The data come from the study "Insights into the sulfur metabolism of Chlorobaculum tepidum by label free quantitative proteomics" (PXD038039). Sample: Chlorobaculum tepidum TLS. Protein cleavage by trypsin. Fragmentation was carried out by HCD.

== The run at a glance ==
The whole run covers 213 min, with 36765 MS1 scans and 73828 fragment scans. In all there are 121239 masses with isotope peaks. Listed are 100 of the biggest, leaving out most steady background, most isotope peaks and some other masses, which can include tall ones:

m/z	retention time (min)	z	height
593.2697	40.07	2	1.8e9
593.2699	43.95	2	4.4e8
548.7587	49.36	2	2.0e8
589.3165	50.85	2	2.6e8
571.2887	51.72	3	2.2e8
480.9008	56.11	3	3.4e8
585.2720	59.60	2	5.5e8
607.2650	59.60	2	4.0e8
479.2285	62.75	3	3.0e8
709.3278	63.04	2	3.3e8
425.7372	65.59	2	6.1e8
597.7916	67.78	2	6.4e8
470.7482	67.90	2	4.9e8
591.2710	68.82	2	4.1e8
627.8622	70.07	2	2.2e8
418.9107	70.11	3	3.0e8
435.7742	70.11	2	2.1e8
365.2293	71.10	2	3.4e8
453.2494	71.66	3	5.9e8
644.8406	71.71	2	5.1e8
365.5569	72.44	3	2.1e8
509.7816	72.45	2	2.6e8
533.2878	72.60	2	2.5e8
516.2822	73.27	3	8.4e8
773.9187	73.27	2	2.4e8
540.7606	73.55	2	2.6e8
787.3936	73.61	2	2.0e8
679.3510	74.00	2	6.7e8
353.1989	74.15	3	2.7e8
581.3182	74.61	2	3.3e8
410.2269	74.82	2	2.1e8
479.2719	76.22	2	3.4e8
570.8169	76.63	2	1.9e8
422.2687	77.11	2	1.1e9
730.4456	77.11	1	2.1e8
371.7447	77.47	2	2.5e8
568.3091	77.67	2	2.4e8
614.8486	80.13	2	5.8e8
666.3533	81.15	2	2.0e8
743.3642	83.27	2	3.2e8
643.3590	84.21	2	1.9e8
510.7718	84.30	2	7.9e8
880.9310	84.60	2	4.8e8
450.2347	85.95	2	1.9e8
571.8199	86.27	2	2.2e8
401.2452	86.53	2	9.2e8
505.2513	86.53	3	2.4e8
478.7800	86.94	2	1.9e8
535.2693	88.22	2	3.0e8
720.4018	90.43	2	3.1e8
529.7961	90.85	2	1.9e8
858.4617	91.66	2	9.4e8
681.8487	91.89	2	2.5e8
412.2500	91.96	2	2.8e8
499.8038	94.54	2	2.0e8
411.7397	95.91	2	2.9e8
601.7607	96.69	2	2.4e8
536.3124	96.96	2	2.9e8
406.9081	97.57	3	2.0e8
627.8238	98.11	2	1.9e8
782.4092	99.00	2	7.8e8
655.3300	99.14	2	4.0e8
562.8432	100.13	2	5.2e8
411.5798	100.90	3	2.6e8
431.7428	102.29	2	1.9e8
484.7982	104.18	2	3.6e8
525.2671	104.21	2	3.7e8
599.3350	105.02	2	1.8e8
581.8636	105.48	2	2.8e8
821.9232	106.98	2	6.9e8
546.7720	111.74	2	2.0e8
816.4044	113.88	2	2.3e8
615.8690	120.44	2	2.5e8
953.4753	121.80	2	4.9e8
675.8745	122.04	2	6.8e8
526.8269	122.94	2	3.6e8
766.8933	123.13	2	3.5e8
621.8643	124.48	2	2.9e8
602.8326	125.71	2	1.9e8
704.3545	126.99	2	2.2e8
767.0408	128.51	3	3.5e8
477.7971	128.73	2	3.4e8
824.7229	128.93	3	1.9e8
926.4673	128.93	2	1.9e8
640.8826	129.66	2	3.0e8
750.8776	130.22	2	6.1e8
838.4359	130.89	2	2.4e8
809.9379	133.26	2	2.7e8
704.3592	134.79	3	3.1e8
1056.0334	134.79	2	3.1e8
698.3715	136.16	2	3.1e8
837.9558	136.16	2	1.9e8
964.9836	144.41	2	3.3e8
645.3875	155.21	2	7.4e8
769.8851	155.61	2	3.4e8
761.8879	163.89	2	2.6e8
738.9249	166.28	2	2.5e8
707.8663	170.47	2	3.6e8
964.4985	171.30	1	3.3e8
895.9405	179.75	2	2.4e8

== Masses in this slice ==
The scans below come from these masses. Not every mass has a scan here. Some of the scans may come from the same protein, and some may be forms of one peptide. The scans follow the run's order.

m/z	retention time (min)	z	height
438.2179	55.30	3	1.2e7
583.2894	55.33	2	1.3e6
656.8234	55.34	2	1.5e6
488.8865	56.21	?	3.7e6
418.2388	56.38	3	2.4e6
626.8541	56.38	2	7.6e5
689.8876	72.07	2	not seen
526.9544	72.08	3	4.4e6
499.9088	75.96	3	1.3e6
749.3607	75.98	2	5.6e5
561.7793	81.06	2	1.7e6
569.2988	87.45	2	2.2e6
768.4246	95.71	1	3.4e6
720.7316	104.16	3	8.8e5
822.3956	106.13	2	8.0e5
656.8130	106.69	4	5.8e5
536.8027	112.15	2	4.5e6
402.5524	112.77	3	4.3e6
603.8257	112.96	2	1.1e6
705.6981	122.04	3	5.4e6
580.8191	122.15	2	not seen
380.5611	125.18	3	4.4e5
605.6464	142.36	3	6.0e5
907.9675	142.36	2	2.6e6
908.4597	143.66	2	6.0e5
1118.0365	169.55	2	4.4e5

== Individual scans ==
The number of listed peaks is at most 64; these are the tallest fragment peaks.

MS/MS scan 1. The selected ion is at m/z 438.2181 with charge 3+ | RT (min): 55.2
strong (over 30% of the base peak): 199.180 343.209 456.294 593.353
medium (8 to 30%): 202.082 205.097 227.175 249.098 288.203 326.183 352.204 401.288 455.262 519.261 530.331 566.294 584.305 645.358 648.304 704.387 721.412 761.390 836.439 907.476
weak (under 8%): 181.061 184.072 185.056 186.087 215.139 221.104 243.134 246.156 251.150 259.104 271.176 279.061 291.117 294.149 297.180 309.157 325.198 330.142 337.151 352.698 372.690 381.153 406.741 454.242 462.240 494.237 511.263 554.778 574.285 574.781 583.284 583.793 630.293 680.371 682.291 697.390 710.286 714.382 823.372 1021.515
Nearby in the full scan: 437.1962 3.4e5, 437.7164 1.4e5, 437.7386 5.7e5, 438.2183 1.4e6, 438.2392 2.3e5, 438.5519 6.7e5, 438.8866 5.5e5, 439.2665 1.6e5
Peak identities: {"246.156": "y2 +AR", "343.209": "y3 +P", "456.294": "y4 +L", "593.353": "y5 +H", "297.180": "y5²⁺", "721.412": "y6 +Q", "836.439": "y7 +D", "907.476": "y8 +A", "454.242": "y8²⁺", "1021.515": "y9 +N", "511.263": "y9²⁺", "554.778": "y10²⁺ +S", "583.284": "y11²⁺ +G", "205.097": "b2 +FG", "325.198": "y3-H2O", "326.183": "y3-NH3", "704.387": "y6-NH3", "352.698": "y6-NH3²⁺", "574.285": "y11-H2O²⁺", "574.781": "y11-NH3²⁺", "184.072": "int SN-H2O", "186.087": "int NA", "202.082": "int SN", "251.150": "int HL", "259.104": "int GSN", "330.142": "int GSNA", "381.153": "int DQH", "494.237": "int DQHL"}
Suggested sequence: FGSNADQHLPAR (confidence 0.99)
Likely also present: ILEGPAM(+15.99)K, charge 2, m/z 437.74; its peaks: b2 227.175, y2 294.149, y4 462.240, y5 519.261, y6 648.304, y7 761.390

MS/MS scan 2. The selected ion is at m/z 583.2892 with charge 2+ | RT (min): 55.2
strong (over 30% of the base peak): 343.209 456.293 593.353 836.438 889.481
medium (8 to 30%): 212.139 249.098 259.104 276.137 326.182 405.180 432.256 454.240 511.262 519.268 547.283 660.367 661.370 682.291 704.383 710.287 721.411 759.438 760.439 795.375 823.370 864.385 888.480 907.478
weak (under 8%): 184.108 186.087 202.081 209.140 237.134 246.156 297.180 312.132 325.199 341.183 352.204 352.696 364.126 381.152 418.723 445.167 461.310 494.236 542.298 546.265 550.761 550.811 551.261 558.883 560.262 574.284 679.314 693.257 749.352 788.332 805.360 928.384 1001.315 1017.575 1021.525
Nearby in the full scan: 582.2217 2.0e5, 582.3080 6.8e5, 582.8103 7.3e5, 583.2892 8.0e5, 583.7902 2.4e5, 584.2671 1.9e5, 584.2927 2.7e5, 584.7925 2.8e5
Compared with scan 1, the neutral mass is about 147.07 Da lighter. The two peak together, so the shorter may have broken off the longer in the ion source. Recurring here: scan 1's y5, y5²⁺, y6, y7, y8, y8²⁺, y9 and y9²⁺.
Peak identities: {"246.156": "y2 +AR", "343.209": "y3 +P", "456.293": "y4 +L", "593.353": "y5 +H", "297.180": "y5²⁺", "721.411": "y6 +Q", "836.438": "y7 +D", "418.723": "y7²⁺", "907.478": "y8 +A", "454.240": "y8²⁺", "1021.525": "y9 +N", "511.262": "y9²⁺", "259.104": "b3 +GSN", "445.167": "b5 +AD", "710.287": "b7 +QH", "823.370": "b8 +L", "325.199": "y3-H2O", "326.182": "y3-NH3", "704.383": "y6-NH3", "352.696": "y6-NH3²⁺", "546.265": "y10-NH3²⁺", "312.132": "b4-H2O", "693.257": "b7-NH3", "805.360": "b8-H2O", "682.291": "a7", "795.375": "a8", "574.284": "prec-H2O²⁺", "186.087": "int NA", "202.081": "int SN", "381.152": "int DQH", "494.236": "int DQHL"}
Suggested sequence: GSNADQHLPAR (confidence 0.99)

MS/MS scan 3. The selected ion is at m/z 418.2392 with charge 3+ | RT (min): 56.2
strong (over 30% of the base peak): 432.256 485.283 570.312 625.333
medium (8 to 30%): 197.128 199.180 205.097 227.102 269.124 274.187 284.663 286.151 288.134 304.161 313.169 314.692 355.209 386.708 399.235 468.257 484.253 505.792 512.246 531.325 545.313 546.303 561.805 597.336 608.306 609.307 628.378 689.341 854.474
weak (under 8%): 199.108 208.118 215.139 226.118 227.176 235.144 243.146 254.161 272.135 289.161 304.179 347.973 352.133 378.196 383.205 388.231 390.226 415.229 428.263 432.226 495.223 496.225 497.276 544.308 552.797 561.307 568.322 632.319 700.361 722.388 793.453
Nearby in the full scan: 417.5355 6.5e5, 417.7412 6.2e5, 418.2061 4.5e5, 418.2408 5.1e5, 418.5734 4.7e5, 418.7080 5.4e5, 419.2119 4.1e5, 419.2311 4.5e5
Peak identities: {"304.161": "y2 +ER", "432.256": "y3 +K", "531.325": "y4 +V", "628.378": "y5 +P", "314.692": "y5²⁺", "854.474": "y7 +PE", "505.792": "y8²⁺ +R", "570.312": "y9²⁺ +E", "399.235": "b3 +IER", "625.333": "b5 +PE", "313.169": "b5²⁺", "722.388": "b6 +P", "286.151": "y2-H2O", "415.229": "y3-NH3", "208.118": "y3-NH3²⁺", "497.276": "y8-NH3²⁺", "561.307": "y9-H2O²⁺", "608.306": "b5-NH3", "215.139": "a2", "597.336": "a5", "197.128": "int PV", "199.108": "int PE-CO", "227.102": "int PE", "254.161": "int RP", "383.205": "int ERP", "512.246": "int ERPE"}
Suggested sequence: IERPEPVKER (confidence 0.99)

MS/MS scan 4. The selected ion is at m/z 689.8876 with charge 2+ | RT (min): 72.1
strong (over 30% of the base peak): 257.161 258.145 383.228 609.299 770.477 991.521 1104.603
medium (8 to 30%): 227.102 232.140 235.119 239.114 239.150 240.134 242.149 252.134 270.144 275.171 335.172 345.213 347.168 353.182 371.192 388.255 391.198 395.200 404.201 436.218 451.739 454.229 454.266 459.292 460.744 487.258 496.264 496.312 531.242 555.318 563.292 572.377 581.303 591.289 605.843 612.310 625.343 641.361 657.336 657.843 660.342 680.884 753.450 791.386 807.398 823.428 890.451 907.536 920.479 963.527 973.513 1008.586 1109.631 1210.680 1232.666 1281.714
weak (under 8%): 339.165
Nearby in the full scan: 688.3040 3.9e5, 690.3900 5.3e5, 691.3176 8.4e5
Peak identities: {"275.171": "y2 +QK", "388.255": "y3 +L", "459.292": "y4 +A", "572.377": "y5 +L", "770.477": "y7 +PT", "907.536": "y8 +H", "454.266": "y8²⁺", "1008.586": "y9 +T", "1109.631": "y10 +T", "555.318": "y10²⁺", "1210.680": "y11 +T", "605.843": "y11²⁺", "1281.714": "y12 +A", "641.361": "y12²⁺", "270.144": "b3 +PAT", "371.192": "b4 +T", "609.299": "b6 +TH", "807.398": "b8 +PT", "404.201": "b8²⁺", "920.479": "b9 +L", "460.744": "b9²⁺", "991.521": "b10 +A", "496.264": "b10²⁺", "1104.603": "b11 +L", "1232.666": "b12 +Q", "257.161": "y2-H2O", "258.145": "y2-NH3", "753.450": "y7-NH3", "252.134": "b3-H2O", "353.182": "b4-H2O", "454.229": "b5-H2O", "591.289": "b6-H2O", "395.200": "b8-H2O²⁺", "451.739": "b9-H2O²⁺", "973.513": "b10-H2O", "487.258": "b10-H2O²⁺", "242.149": "a3", "581.303": "a6", "963.527": "a10", "680.884": "prec-H2O²⁺", "235.119": "int HP", "239.114": "int TH", "383.228": "int PTLA", "496.312": "int PTLAL"}
Suggested sequence: PATTTHPTLALQK (confidence 0.99)

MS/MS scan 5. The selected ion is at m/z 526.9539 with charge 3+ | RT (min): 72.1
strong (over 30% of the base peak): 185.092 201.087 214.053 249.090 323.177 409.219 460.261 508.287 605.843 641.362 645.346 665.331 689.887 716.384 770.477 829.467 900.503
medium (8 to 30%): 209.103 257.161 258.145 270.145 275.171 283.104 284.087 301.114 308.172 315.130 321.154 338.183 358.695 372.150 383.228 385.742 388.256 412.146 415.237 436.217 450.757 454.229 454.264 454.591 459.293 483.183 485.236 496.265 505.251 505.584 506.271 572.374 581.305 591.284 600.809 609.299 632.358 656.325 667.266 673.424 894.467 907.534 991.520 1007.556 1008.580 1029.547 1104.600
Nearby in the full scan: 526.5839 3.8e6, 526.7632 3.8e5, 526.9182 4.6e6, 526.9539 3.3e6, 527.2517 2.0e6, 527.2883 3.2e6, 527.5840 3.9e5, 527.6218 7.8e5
Compared with scan 4, the neutral mass is about 200.08 Da heavier. Recurring here: that scan's y3, y4, y5, y7, y8, y9, y11²⁺ and y12²⁺.
Peak identities: {"275.171": "y2 +QK", "388.256": "y3 +L", "459.293": "y4 +A", "572.374": "y5 +L", "673.424": "y6 +T", "770.477": "y7 +P", "385.742": "y7²⁺", "907.534": "y8 +H", "1008.580": "y9 +T", "605.843": "y11²⁺ +TT", "641.362": "y12²⁺ +A", "689.887": "y13²⁺ +P", "460.261": "y13³⁺", "201.087": "b2 +AE", "257.161": "y2-H2O", "258.145": "y2-NH3", "632.358": "y12-H2O²⁺", "270.145": "a3", "383.228": "int PTLA", "609.299": "int PATTTH"}
Suggested sequence: AEPATTTHPTLALQK (confidence 0.99)
Likely also present: TM(+15.99)EGNEALAHVAYR, charge 3, m/z 526.58; its peaks: b2 249.090, y2 338.183, y3 409.219, y4 508.287, y5 645.346, y6 716.384, y7 829.467, y8 900.503, y9 1029.547

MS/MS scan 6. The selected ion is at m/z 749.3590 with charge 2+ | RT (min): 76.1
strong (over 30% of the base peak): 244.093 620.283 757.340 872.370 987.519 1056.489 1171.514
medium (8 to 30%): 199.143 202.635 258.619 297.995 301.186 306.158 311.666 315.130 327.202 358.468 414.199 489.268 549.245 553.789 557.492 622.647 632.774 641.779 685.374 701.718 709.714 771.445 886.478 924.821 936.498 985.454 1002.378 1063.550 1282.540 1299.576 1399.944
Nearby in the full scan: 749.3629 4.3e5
Peak identities: {"549.245": "y4", "620.283": "y5 +A", "757.340": "y6 +H", "872.370": "y7 +D", "985.454": "y8 +I", "1056.489": "y9 +A", "1171.514": "y10 +D", "1299.576": "y11 +Q", "199.143": "b2 +VV", "327.202": "b3 +Q", "1282.540": "y11-NH3", "641.779": "y11-NH3²⁺", "244.093": "int QD", "315.130": "int QDA", "414.199": "int VQDA"}
Suggested sequence: VVQDAIDHAMENR (confidence 0.99)

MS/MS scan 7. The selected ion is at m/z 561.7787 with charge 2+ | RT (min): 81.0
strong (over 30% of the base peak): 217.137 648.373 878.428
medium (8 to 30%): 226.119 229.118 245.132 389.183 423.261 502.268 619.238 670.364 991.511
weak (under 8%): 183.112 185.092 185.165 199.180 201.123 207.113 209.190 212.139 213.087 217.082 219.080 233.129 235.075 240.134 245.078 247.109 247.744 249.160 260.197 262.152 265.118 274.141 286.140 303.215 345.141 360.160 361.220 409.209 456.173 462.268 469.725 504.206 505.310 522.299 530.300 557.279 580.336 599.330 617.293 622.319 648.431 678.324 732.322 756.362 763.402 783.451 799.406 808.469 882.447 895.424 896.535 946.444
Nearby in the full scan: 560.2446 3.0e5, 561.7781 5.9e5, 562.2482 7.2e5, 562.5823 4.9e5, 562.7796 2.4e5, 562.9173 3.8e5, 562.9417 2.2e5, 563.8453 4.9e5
Peak identities: {"260.197": "y2 +LK", "423.261": "y3 +Y", "648.373": "y5 +PQ", "763.402": "y6 +D", "878.428": "y7 +D", "991.511": "y8 +I", "245.132": "b2 +MI", "360.160": "b3 +D", "217.137": "a2", "185.092": "int DP-CO", "213.087": "int DP", "226.119": "int PQ", "389.183": "int PQY", "456.173": "int DDPQ", "502.268": "int PQYL"}
Suggested sequence: MIDDPQYLK (confidence 0.99)
Likely also present: IDMSEYM(+15.99)EAHTVSR, charge 3, m/z 562.25; its peaks: b2 229.118, y2 262.152, y3 361.220, y4 462.268, y5 599.330, y6 670.364, y7 799.406, y8 946.444

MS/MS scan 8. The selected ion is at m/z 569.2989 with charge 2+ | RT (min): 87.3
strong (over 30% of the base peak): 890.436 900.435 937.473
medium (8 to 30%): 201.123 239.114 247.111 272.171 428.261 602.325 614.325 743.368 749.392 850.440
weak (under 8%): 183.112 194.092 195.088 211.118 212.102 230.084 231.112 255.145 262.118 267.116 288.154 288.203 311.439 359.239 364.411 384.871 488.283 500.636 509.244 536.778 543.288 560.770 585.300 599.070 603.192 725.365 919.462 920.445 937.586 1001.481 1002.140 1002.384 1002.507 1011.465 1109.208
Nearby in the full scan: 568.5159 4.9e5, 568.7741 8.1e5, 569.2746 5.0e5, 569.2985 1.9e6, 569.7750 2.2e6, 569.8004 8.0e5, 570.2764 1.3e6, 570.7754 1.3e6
Peak identities: {"288.203": "y2 +IR", "359.239": "y3 +A", "488.283": "y4 +E", "602.325": "y5 +N", "749.392": "y6 +F", "850.440": "y7 +T", "937.473": "y8 +S", "201.123": "b2 +SI", "288.154": "b3 +S", "585.300": "y5-NH3", "919.462": "y8-H2O", "920.445": "y8-NH3", "183.112": "b2-H2O", "262.118": "int FN"}
Suggested sequence: SISTFNEAIR (confidence 0.99)
Likely also present: VM(+15.99)FEADGVPR, charge 2, m/z 568.77; its peaks: b2 247.111, y2 272.171, y4 428.261, y5 543.288, y6 614.325, y7 743.368, y8 890.436

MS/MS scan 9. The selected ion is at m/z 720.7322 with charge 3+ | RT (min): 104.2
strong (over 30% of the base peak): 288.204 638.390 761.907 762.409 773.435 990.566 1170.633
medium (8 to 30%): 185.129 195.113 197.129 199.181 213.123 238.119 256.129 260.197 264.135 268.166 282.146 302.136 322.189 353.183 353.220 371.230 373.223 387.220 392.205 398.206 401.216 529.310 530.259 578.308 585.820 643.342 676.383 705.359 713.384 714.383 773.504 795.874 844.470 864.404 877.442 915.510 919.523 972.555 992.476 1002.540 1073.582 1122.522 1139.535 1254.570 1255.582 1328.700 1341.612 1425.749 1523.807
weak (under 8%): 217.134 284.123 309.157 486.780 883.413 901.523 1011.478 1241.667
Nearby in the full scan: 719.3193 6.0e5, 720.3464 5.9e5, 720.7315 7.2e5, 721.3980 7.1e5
Peak identities: {"401.216": "y3 +PER", "529.310": "y4 +K", "676.383": "y5 +F", "773.435": "y6 +P", "387.220": "y6²⁺", "844.470": "y7 +A", "915.510": "y8 +A", "1002.540": "y9 +S", "1073.582": "y10 +A", "1170.633": "y11 +P", "585.820": "y11²⁺", "1241.667": "y12 +A", "1328.700": "y13 +S", "1425.749": "y14 +P", "713.384": "y14²⁺", "761.907": "y15²⁺ +P", "371.230": "b3 +KLE", "638.390": "b6 +PVA", "919.523": "b9 +PPS", "990.566": "b10 +A", "353.220": "b3-H2O", "901.523": "b9-H2O", "972.555": "b10-H2O", "486.780": "b10-H2O²⁺", "195.113": "int PP", "197.129": "int PV", "238.119": "int PSA-H2O", "256.129": "int PSA", "264.135": "int PPS-H2O", "268.166": "int PVA", "282.146": "int PPS", "353.183": "int APPS", "373.223": "int PFK", "398.206": "int PASAA", "762.409": "y15²⁺ isotope"}
Suggested sequence: KLEPVAPPSAPASAAPFKPER (confidence 0.99)
Likely also present: VSDFDYALPEER, charge 2, m/z 720.83; its peaks: b3 302.136, y4 530.259, y5 643.342, y6 714.383, y7 877.442, y8 992.476, y9 1139.535, y10 1254.570

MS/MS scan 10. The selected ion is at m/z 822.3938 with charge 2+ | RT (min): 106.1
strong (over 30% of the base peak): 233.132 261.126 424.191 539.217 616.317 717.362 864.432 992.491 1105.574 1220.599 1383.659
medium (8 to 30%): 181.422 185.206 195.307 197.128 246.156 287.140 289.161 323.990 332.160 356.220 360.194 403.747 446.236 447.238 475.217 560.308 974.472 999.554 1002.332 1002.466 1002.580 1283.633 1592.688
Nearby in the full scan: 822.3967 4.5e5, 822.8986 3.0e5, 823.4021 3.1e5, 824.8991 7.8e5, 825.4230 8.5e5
Peak identities: {"289.161": "y2 +NR", "360.194": "y3 +A", "616.317": "y6 +GQA", "717.362": "y7 +T", "864.432": "y8 +F", "992.491": "y9 +Q", "1105.574": "y10 +I", "1220.599": "y11 +D", "1383.659": "y12 +Y", "261.126": "b2 +M(+15.99)L", "424.191": "b3 +Y", "539.217": "b4 +D", "974.472": "y9-H2O", "197.128": "b2-CH4SO", "475.217": "b4-CH4SO", "233.132": "a2"}
Suggested sequence: M(+15.99)LYDIQFTGQAANR (confidence 0.99)

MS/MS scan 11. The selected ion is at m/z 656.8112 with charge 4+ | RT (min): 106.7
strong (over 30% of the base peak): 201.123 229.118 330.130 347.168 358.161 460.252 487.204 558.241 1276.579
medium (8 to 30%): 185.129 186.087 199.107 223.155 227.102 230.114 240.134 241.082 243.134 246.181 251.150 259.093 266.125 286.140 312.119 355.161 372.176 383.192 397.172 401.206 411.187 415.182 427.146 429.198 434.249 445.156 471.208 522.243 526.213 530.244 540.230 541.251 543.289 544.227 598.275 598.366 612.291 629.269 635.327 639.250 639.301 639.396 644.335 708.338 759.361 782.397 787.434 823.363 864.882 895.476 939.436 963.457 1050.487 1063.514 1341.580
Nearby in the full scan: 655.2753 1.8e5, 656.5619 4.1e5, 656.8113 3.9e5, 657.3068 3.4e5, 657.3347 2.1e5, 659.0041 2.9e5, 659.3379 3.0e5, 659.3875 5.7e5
Peak identities: {"347.168": "y3 +GDR", "460.252": "y4 +I", "708.338": "y6 +TM(+15.99)", "823.363": "y7 +D", "864.882": "y14²⁺", "185.129": "b2 +LA", "635.327": "b6", "782.397": "b7 +F", "895.476": "b8 +I", "639.301": "b16³⁺", "543.289": "y5-CH4SO", "644.335": "y6-CH4SO", "759.361": "y7-CH4SO", "1050.487": "y9-CH4SO", "1276.579": "y11-CH4SO", "383.192": "b7-NH3²⁺"}
Suggested sequence: LANAHQFIMEKPEQYDTM(+15.99)IGDR via the M+1 peak (confidence 0.90)

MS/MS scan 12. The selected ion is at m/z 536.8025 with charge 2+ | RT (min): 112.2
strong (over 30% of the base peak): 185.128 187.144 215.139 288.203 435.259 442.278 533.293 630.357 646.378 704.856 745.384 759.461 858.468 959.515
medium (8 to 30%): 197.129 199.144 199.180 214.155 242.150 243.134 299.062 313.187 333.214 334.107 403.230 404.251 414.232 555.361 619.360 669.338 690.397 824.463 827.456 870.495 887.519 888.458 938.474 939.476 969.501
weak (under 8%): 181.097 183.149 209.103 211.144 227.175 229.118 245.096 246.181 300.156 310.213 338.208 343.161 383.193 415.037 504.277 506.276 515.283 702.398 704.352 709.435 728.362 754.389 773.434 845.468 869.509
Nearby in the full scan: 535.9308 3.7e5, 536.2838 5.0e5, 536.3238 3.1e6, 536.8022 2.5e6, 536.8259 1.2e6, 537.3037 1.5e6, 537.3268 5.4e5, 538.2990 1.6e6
Peak identities: {"288.203": "y2 +IR", "403.230": "y3 +D", "630.357": "y5 +NI", "745.384": "y6 +D", "858.468": "y7 +I", "959.515": "y8 +T", "215.139": "b2 +IT", "728.362": "y6-NH3", "197.129": "b2-H2O", "310.213": "b3-H2O", "187.144": "a2", "229.118": "int ID", "343.161": "int IDN"}
Suggested sequence: ITIDNIDIR (confidence 0.99)
Likely also present: ALQLLEASVK, charge 2, m/z 536.32; its peaks: b2 185.128, y2 246.181, b3 313.187, y3 333.214, y4 404.251, y5 533.293, y6 646.378, y7 759.461, y8 887.519

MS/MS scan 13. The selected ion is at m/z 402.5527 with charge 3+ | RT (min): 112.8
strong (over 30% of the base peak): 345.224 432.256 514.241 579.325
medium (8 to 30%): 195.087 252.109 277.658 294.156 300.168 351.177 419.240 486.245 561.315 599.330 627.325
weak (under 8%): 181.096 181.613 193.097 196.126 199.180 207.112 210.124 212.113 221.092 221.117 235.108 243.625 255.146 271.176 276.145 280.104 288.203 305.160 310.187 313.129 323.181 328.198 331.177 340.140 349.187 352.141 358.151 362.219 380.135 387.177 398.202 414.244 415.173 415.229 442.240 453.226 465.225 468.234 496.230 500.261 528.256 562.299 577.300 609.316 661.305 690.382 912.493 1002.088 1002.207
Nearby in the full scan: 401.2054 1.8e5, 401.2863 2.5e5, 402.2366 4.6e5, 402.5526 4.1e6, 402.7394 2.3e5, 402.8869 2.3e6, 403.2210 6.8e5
Peak identities: {"288.203": "y2 +LR", "345.224": "y3 +G", "432.256": "y4 +S", "579.325": "y5 +F", "912.493": "y8 +GYI", "294.156": "b3 +VGH", "351.177": "b4 +G", "514.241": "b5 +Y", "627.325": "b6 +I", "271.176": "y2-NH3", "328.198": "y3-NH3", "414.244": "y4-H2O", "415.229": "y4-NH3", "561.315": "y5-H2O", "562.299": "y5-NH3", "276.145": "b3-H2O", "496.230": "b5-H2O", "609.316": "b6-H2O", "305.160": "b6-H2O²⁺", "323.181": "a4", "486.245": "a5", "599.330": "a6", "193.097": "int GY-CO", "195.087": "int GH", "207.112": "int FS-CO", "221.092": "int GY", "235.108": "int FS", "252.109": "int GHG", "358.151": "int HGY", "415.173": "int GHGY"}
Suggested sequence: VGHGYIFSGLR (confidence 0.99)

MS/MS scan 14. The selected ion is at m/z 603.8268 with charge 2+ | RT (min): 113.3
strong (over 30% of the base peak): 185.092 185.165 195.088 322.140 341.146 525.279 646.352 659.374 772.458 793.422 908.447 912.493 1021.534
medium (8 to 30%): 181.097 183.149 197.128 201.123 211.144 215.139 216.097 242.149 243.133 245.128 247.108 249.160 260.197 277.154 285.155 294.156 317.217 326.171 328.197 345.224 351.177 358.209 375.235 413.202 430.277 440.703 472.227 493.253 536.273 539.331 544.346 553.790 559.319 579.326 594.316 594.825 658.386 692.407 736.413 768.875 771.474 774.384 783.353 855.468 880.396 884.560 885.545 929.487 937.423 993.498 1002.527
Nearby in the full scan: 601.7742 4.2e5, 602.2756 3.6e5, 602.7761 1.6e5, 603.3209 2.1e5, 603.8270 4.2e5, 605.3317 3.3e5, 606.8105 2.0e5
Peak identities: {"345.224": "y3 +GLR", "579.326": "y5 +FS", "692.407": "y6 +I", "855.468": "y7 +Y", "912.493": "y8 +G", "525.279": "y9²⁺ +H", "553.790": "y10²⁺ +G", "294.156": "b3 +VGH", "351.177": "b4 +G", "328.197": "y3-NH3", "594.316": "prec-H2O²⁺"}
Suggested sequence: VGHGYIFSGLR via the M+1 peak (confidence 0.99)

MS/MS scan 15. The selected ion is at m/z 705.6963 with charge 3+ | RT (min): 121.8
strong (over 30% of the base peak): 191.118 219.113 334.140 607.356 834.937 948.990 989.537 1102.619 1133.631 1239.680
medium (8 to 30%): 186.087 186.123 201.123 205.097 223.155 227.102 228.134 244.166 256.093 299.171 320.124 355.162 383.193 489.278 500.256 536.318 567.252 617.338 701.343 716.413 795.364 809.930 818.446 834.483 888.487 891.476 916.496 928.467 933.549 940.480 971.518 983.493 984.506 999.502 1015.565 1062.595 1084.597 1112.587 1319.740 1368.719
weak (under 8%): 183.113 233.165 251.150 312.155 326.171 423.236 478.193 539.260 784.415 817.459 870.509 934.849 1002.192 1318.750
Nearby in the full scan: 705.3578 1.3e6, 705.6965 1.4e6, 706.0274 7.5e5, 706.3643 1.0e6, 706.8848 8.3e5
Peak identities: {"489.278": "y4", "617.338": "y5 +Q", "888.487": "y8 +GTI", "989.537": "y9 +T", "1102.619": "y10 +I", "1239.680": "y11 +H", "1368.719": "y12 +E", "784.415": "y14²⁺ +AQ", "834.937": "y15²⁺ +T", "891.476": "y16²⁺ +I", "948.990": "y17²⁺ +D", "984.506": "y18²⁺ +A", "219.113": "b2 +FA", "334.140": "b3 +D", "971.518": "y9-H2O", "940.480": "y17-NH3²⁺", "191.118": "a2", "183.113": "int SL-H2O", "201.123": "int SL", "223.155": "int HI-CO", "251.150": "int HI"}
Suggested sequence: FADITAQEHITGTIQNSLR (confidence 0.99)
Likely also present: FGDSATDTGKAEVQVALFTR, charge 3, m/z 705.02; its peaks: b2 205.097, b3 320.124, y3 423.236, b5 478.193, y4 536.318, y5 607.356, y7 834.483, y8 933.549, y9 1062.595, y10 1133.631, y12 1318.750

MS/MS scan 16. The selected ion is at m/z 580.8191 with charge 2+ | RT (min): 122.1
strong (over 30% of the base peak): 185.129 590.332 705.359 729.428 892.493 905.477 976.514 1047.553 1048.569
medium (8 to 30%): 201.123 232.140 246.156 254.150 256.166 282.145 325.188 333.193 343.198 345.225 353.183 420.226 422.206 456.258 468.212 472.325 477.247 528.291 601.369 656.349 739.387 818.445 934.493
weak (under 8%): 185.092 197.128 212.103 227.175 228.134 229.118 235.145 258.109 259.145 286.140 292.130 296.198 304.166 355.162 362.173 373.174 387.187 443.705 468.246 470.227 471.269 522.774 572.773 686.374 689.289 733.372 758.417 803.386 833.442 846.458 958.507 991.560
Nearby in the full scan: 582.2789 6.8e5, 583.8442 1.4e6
Peak identities: {"333.193": "y2 +WK", "420.226": "y3 +S", "477.247": "y4 +G", "590.332": "y5 +L", "705.359": "y6 +D", "353.183": "y6²⁺", "818.445": "y7 +I", "905.477": "y8 +S", "976.514": "y9 +A", "1047.553": "y10 +A", "185.129": "b2 +LA", "256.166": "b3 +A", "343.198": "b4 +S", "958.507": "y9-H2O", "325.188": "b4-H2O", "201.123": "int SI", "229.118": "int ID", "286.140": "int DLG", "373.174": "int DLGS", "387.187": "int ASID"}
Suggested sequence: LAASIDLGSWK (confidence 0.99)
Likely also present: LGVYQELLAR, charge 2, m/z 581.34; its peaks: y2 246.156, y4 472.325, y5 601.369, y6 729.428, y7 892.493, y8 991.560

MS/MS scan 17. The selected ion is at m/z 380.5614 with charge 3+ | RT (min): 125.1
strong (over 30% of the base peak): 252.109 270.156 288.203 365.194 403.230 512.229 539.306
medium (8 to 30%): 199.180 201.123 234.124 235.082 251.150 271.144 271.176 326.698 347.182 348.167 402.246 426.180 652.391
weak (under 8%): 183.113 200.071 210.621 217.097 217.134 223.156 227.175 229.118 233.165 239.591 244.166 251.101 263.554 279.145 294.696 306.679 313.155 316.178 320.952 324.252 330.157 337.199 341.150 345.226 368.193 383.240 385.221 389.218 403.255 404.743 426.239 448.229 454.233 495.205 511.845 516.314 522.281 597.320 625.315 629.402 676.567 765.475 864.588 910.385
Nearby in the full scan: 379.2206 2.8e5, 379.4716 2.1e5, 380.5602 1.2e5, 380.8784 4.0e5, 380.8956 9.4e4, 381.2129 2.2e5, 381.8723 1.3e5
Peak identities: {"288.203": "y2 +LR", "402.246": "y3 +N", "539.306": "y4 +H", "270.156": "y4²⁺", "652.391": "y5 +I", "326.698": "y5²⁺", "765.475": "y6 +I", "383.240": "y6²⁺", "271.176": "y2-NH3", "385.221": "y3-NH3", "522.281": "y4-NH3", "234.124": "a2"}
Suggested sequence: NFLIIHNLR (confidence 0.99)
Likely also present: NHLM(+15.99)LLDLR, charge 3, m/z 380.88; its peaks: b2 252.109, b3 365.194, y3 403.230, b4 512.229, y4 516.314, b5 625.315, y5 629.402

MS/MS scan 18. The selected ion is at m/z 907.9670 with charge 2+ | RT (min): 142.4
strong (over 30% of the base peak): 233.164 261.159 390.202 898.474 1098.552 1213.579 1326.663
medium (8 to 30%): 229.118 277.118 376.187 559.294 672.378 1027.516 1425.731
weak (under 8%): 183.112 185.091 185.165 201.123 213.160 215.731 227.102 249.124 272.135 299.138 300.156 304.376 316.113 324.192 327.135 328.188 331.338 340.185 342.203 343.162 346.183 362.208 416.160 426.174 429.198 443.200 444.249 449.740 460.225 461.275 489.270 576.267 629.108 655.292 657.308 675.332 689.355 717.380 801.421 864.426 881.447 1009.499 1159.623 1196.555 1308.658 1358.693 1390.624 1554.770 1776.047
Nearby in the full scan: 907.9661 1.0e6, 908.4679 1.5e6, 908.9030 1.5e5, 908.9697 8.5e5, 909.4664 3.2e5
Peak identities: {"346.183": "y3 +GNR", "460.225": "y4 +N", "559.294": "y5 +V", "672.378": "y6 +I", "801.421": "y7 +E", "898.474": "y8 +P", "449.740": "y8²⁺", "1027.516": "y9 +E", "1098.552": "y10 +A", "1213.579": "y11 +D", "1326.663": "y12 +L", "1425.731": "y13 +V", "1554.770": "y14 +E", "261.159": "b2 +LF", "390.202": "b3 +E", "489.270": "b4 +V", "717.380": "b6 +LD", "272.135": "y2-NH3", "443.200": "y4-NH3", "881.447": "y8-NH3", "1009.499": "y9-H2O", "1196.555": "y11-NH3", "1308.658": "y12-H2O", "233.164": "a2", "362.208": "a3", "461.275": "a4", "185.165": "int VL-CO", "201.123": "int EV-CO", "213.160": "int VL", "227.102": "int EP", "229.118": "int EV", "249.124": "int FE-CO", "277.118": "int FE", "300.156": "int LDA", "316.113": "int DAE", "324.192": "int EVL-H2O", "328.188": "int VLD", "340.185": "int PEI", "342.203": "int EVL", "376.187": "int FEV", "429.198": "int LDAE"}
Suggested sequence: LFEVLDAEPEIVNGNR (confidence 0.99)

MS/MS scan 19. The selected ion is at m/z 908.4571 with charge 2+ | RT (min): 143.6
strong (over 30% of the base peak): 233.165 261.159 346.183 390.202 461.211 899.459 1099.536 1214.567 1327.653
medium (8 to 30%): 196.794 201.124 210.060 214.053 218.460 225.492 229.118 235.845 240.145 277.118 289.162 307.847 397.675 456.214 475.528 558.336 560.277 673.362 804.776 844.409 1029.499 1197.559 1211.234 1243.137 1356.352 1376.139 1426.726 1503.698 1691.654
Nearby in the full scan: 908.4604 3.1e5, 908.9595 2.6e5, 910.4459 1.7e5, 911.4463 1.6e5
Compared with scan 18, this peptide measures about 0.98 Da heavier. Shared peaks include that scan's b2, b3 and y3. Shifted by that mass: that scan's y4 to 461.211, y5 to 560.277, y6 to 673.362, y8 to 899.459, y10 to 1099.536.
Peak identities: {"289.162": "y2 +NR", "346.183": "y3 +G", "461.211": "y4 +N(+0.98)", "560.277": "y5 +V", "673.362": "y6 +I", "899.459": "y8 +PE", "1099.536": "y10 +AE", "1214.567": "y11 +D", "1327.653": "y12 +L", "1426.726": "y13 +V", "261.159": "b2 +LF", "390.202": "b3 +E", "233.165": "a2", "201.124": "int EV-CO", "229.118": "int EV", "277.118": "int FE"}
Suggested sequence: LFEVLDAEPEIVN(+0.98)GNR (confidence 0.99)

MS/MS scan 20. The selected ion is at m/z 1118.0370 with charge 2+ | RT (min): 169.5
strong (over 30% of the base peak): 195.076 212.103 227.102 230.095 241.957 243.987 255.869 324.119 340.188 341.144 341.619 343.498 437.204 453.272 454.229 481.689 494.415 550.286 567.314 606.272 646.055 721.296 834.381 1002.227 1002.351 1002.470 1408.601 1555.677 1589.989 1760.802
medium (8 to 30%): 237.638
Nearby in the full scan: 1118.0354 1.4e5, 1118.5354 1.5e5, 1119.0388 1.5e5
Peak identities: {"606.272": "y5", "721.296": "y6 +D", "834.381": "y7 +L", "1408.601": "y13", "1555.677": "y14 +F", "212.103": "b2 +NP", "341.144": "b3 +E", "454.229": "b4 +L", "567.314": "b5 +L", "195.076": "b2-NH3", "324.119": "b3-NH3", "437.204": "b4-NH3", "550.286": "b5-NH3", "227.102": "int PE", "340.188": "int PEL", "453.272": "int PELL"}
Suggested sequence: NPELLIFDEATSALDNESEK (confidence 0.90)

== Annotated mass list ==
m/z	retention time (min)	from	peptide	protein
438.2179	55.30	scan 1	FGSNADQHLPAR	dnaZX
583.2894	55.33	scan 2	GSNADQHLPAR	dnaZX
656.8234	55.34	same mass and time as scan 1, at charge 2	FGSNADQHLPAR	dnaZX
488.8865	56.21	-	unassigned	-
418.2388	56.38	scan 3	IERPEPVKER	dnaZX
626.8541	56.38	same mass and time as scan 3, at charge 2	IERPEPVKER	dnaZX
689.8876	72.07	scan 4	PATTTHPTLALQK	ABC transporter, ATP-binding protein (Q8KFV5)
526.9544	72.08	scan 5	AEPATTTHPTLALQK	ABC transporter, ATP-binding protein (Q8KFV5)
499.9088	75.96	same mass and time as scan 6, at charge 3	VVQDAIDHAMENR	ABC transporter, ATP-binding protein (Q8KFV5)
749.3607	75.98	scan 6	VVQDAIDHAMENR	ABC transporter, ATP-binding protein (Q8KFV5)
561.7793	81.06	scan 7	MIDDPQYLK	dnaZX
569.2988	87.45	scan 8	SISTFNEAIR	ABC transporter, ATP-binding protein (Q8KFV5)
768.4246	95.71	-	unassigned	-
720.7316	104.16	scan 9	KLEPVAPPSAPASAAPFKPER	dnaZX
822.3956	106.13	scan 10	M(+15.99)LYDIQFTGQAANR	ABC transporter, ATP-binding protein (Q8KFV5)
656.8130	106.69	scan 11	LANAHQFIMEKPEQYDTM(+15.99)IGDR via the M+1 peak	ABC transporter, ATP-binding protein (Q8KFV5)
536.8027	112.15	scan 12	ITIDNIDIR	ABC transporter, ATP-binding protein (Q8KFV5)
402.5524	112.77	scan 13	VGHGYIFSGLR	dnaZX
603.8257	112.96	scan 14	VGHGYIFSGLR via the M+1 peak	dnaZX
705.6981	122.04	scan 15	FADITAQEHITGTIQNSLR	dnaZX
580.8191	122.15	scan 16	LAASIDLGSWK	dnaZX
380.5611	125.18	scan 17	NFLIIHNLR	dnaZX
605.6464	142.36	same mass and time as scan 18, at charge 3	LFEVLDAEPEIVNGNR	ABC transporter, ATP-binding protein (Q8KFV5)
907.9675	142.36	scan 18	LFEVLDAEPEIVNGNR	ABC transporter, ATP-binding protein (Q8KFV5)
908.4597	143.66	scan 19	LFEVLDAEPEIVN(+0.98)GNR	ABC transporter, ATP-binding protein (Q8KFV5)
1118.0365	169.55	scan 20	NPELLIFDEATSALDNESEK	ABC transporter, ATP-binding protein (Q8KFV5)

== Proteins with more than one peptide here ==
- Scans 1, 2, 3, 7, 9, 13, 14, 15, 16 and 17: 9 peptides of DNA polymerase III subunit gamma/tau (dnaZX, Q8KCT6). These scans cover residues 15-33, 37-47, 67-75, 304-312, 317-326, 390-410, 454-464 and 470-481 of its 620 residues.
- Scans 4, 5, 6, 8, 10, 11, 12, 18, 19 and 20: 9 peptides of ABC transporter, ATP-binding protein (CT0215, Q8KFV5). These scans cover residues 23-37, 344-369, 429-437, 485-506, 527-559 and 603-616 of its 620 residues.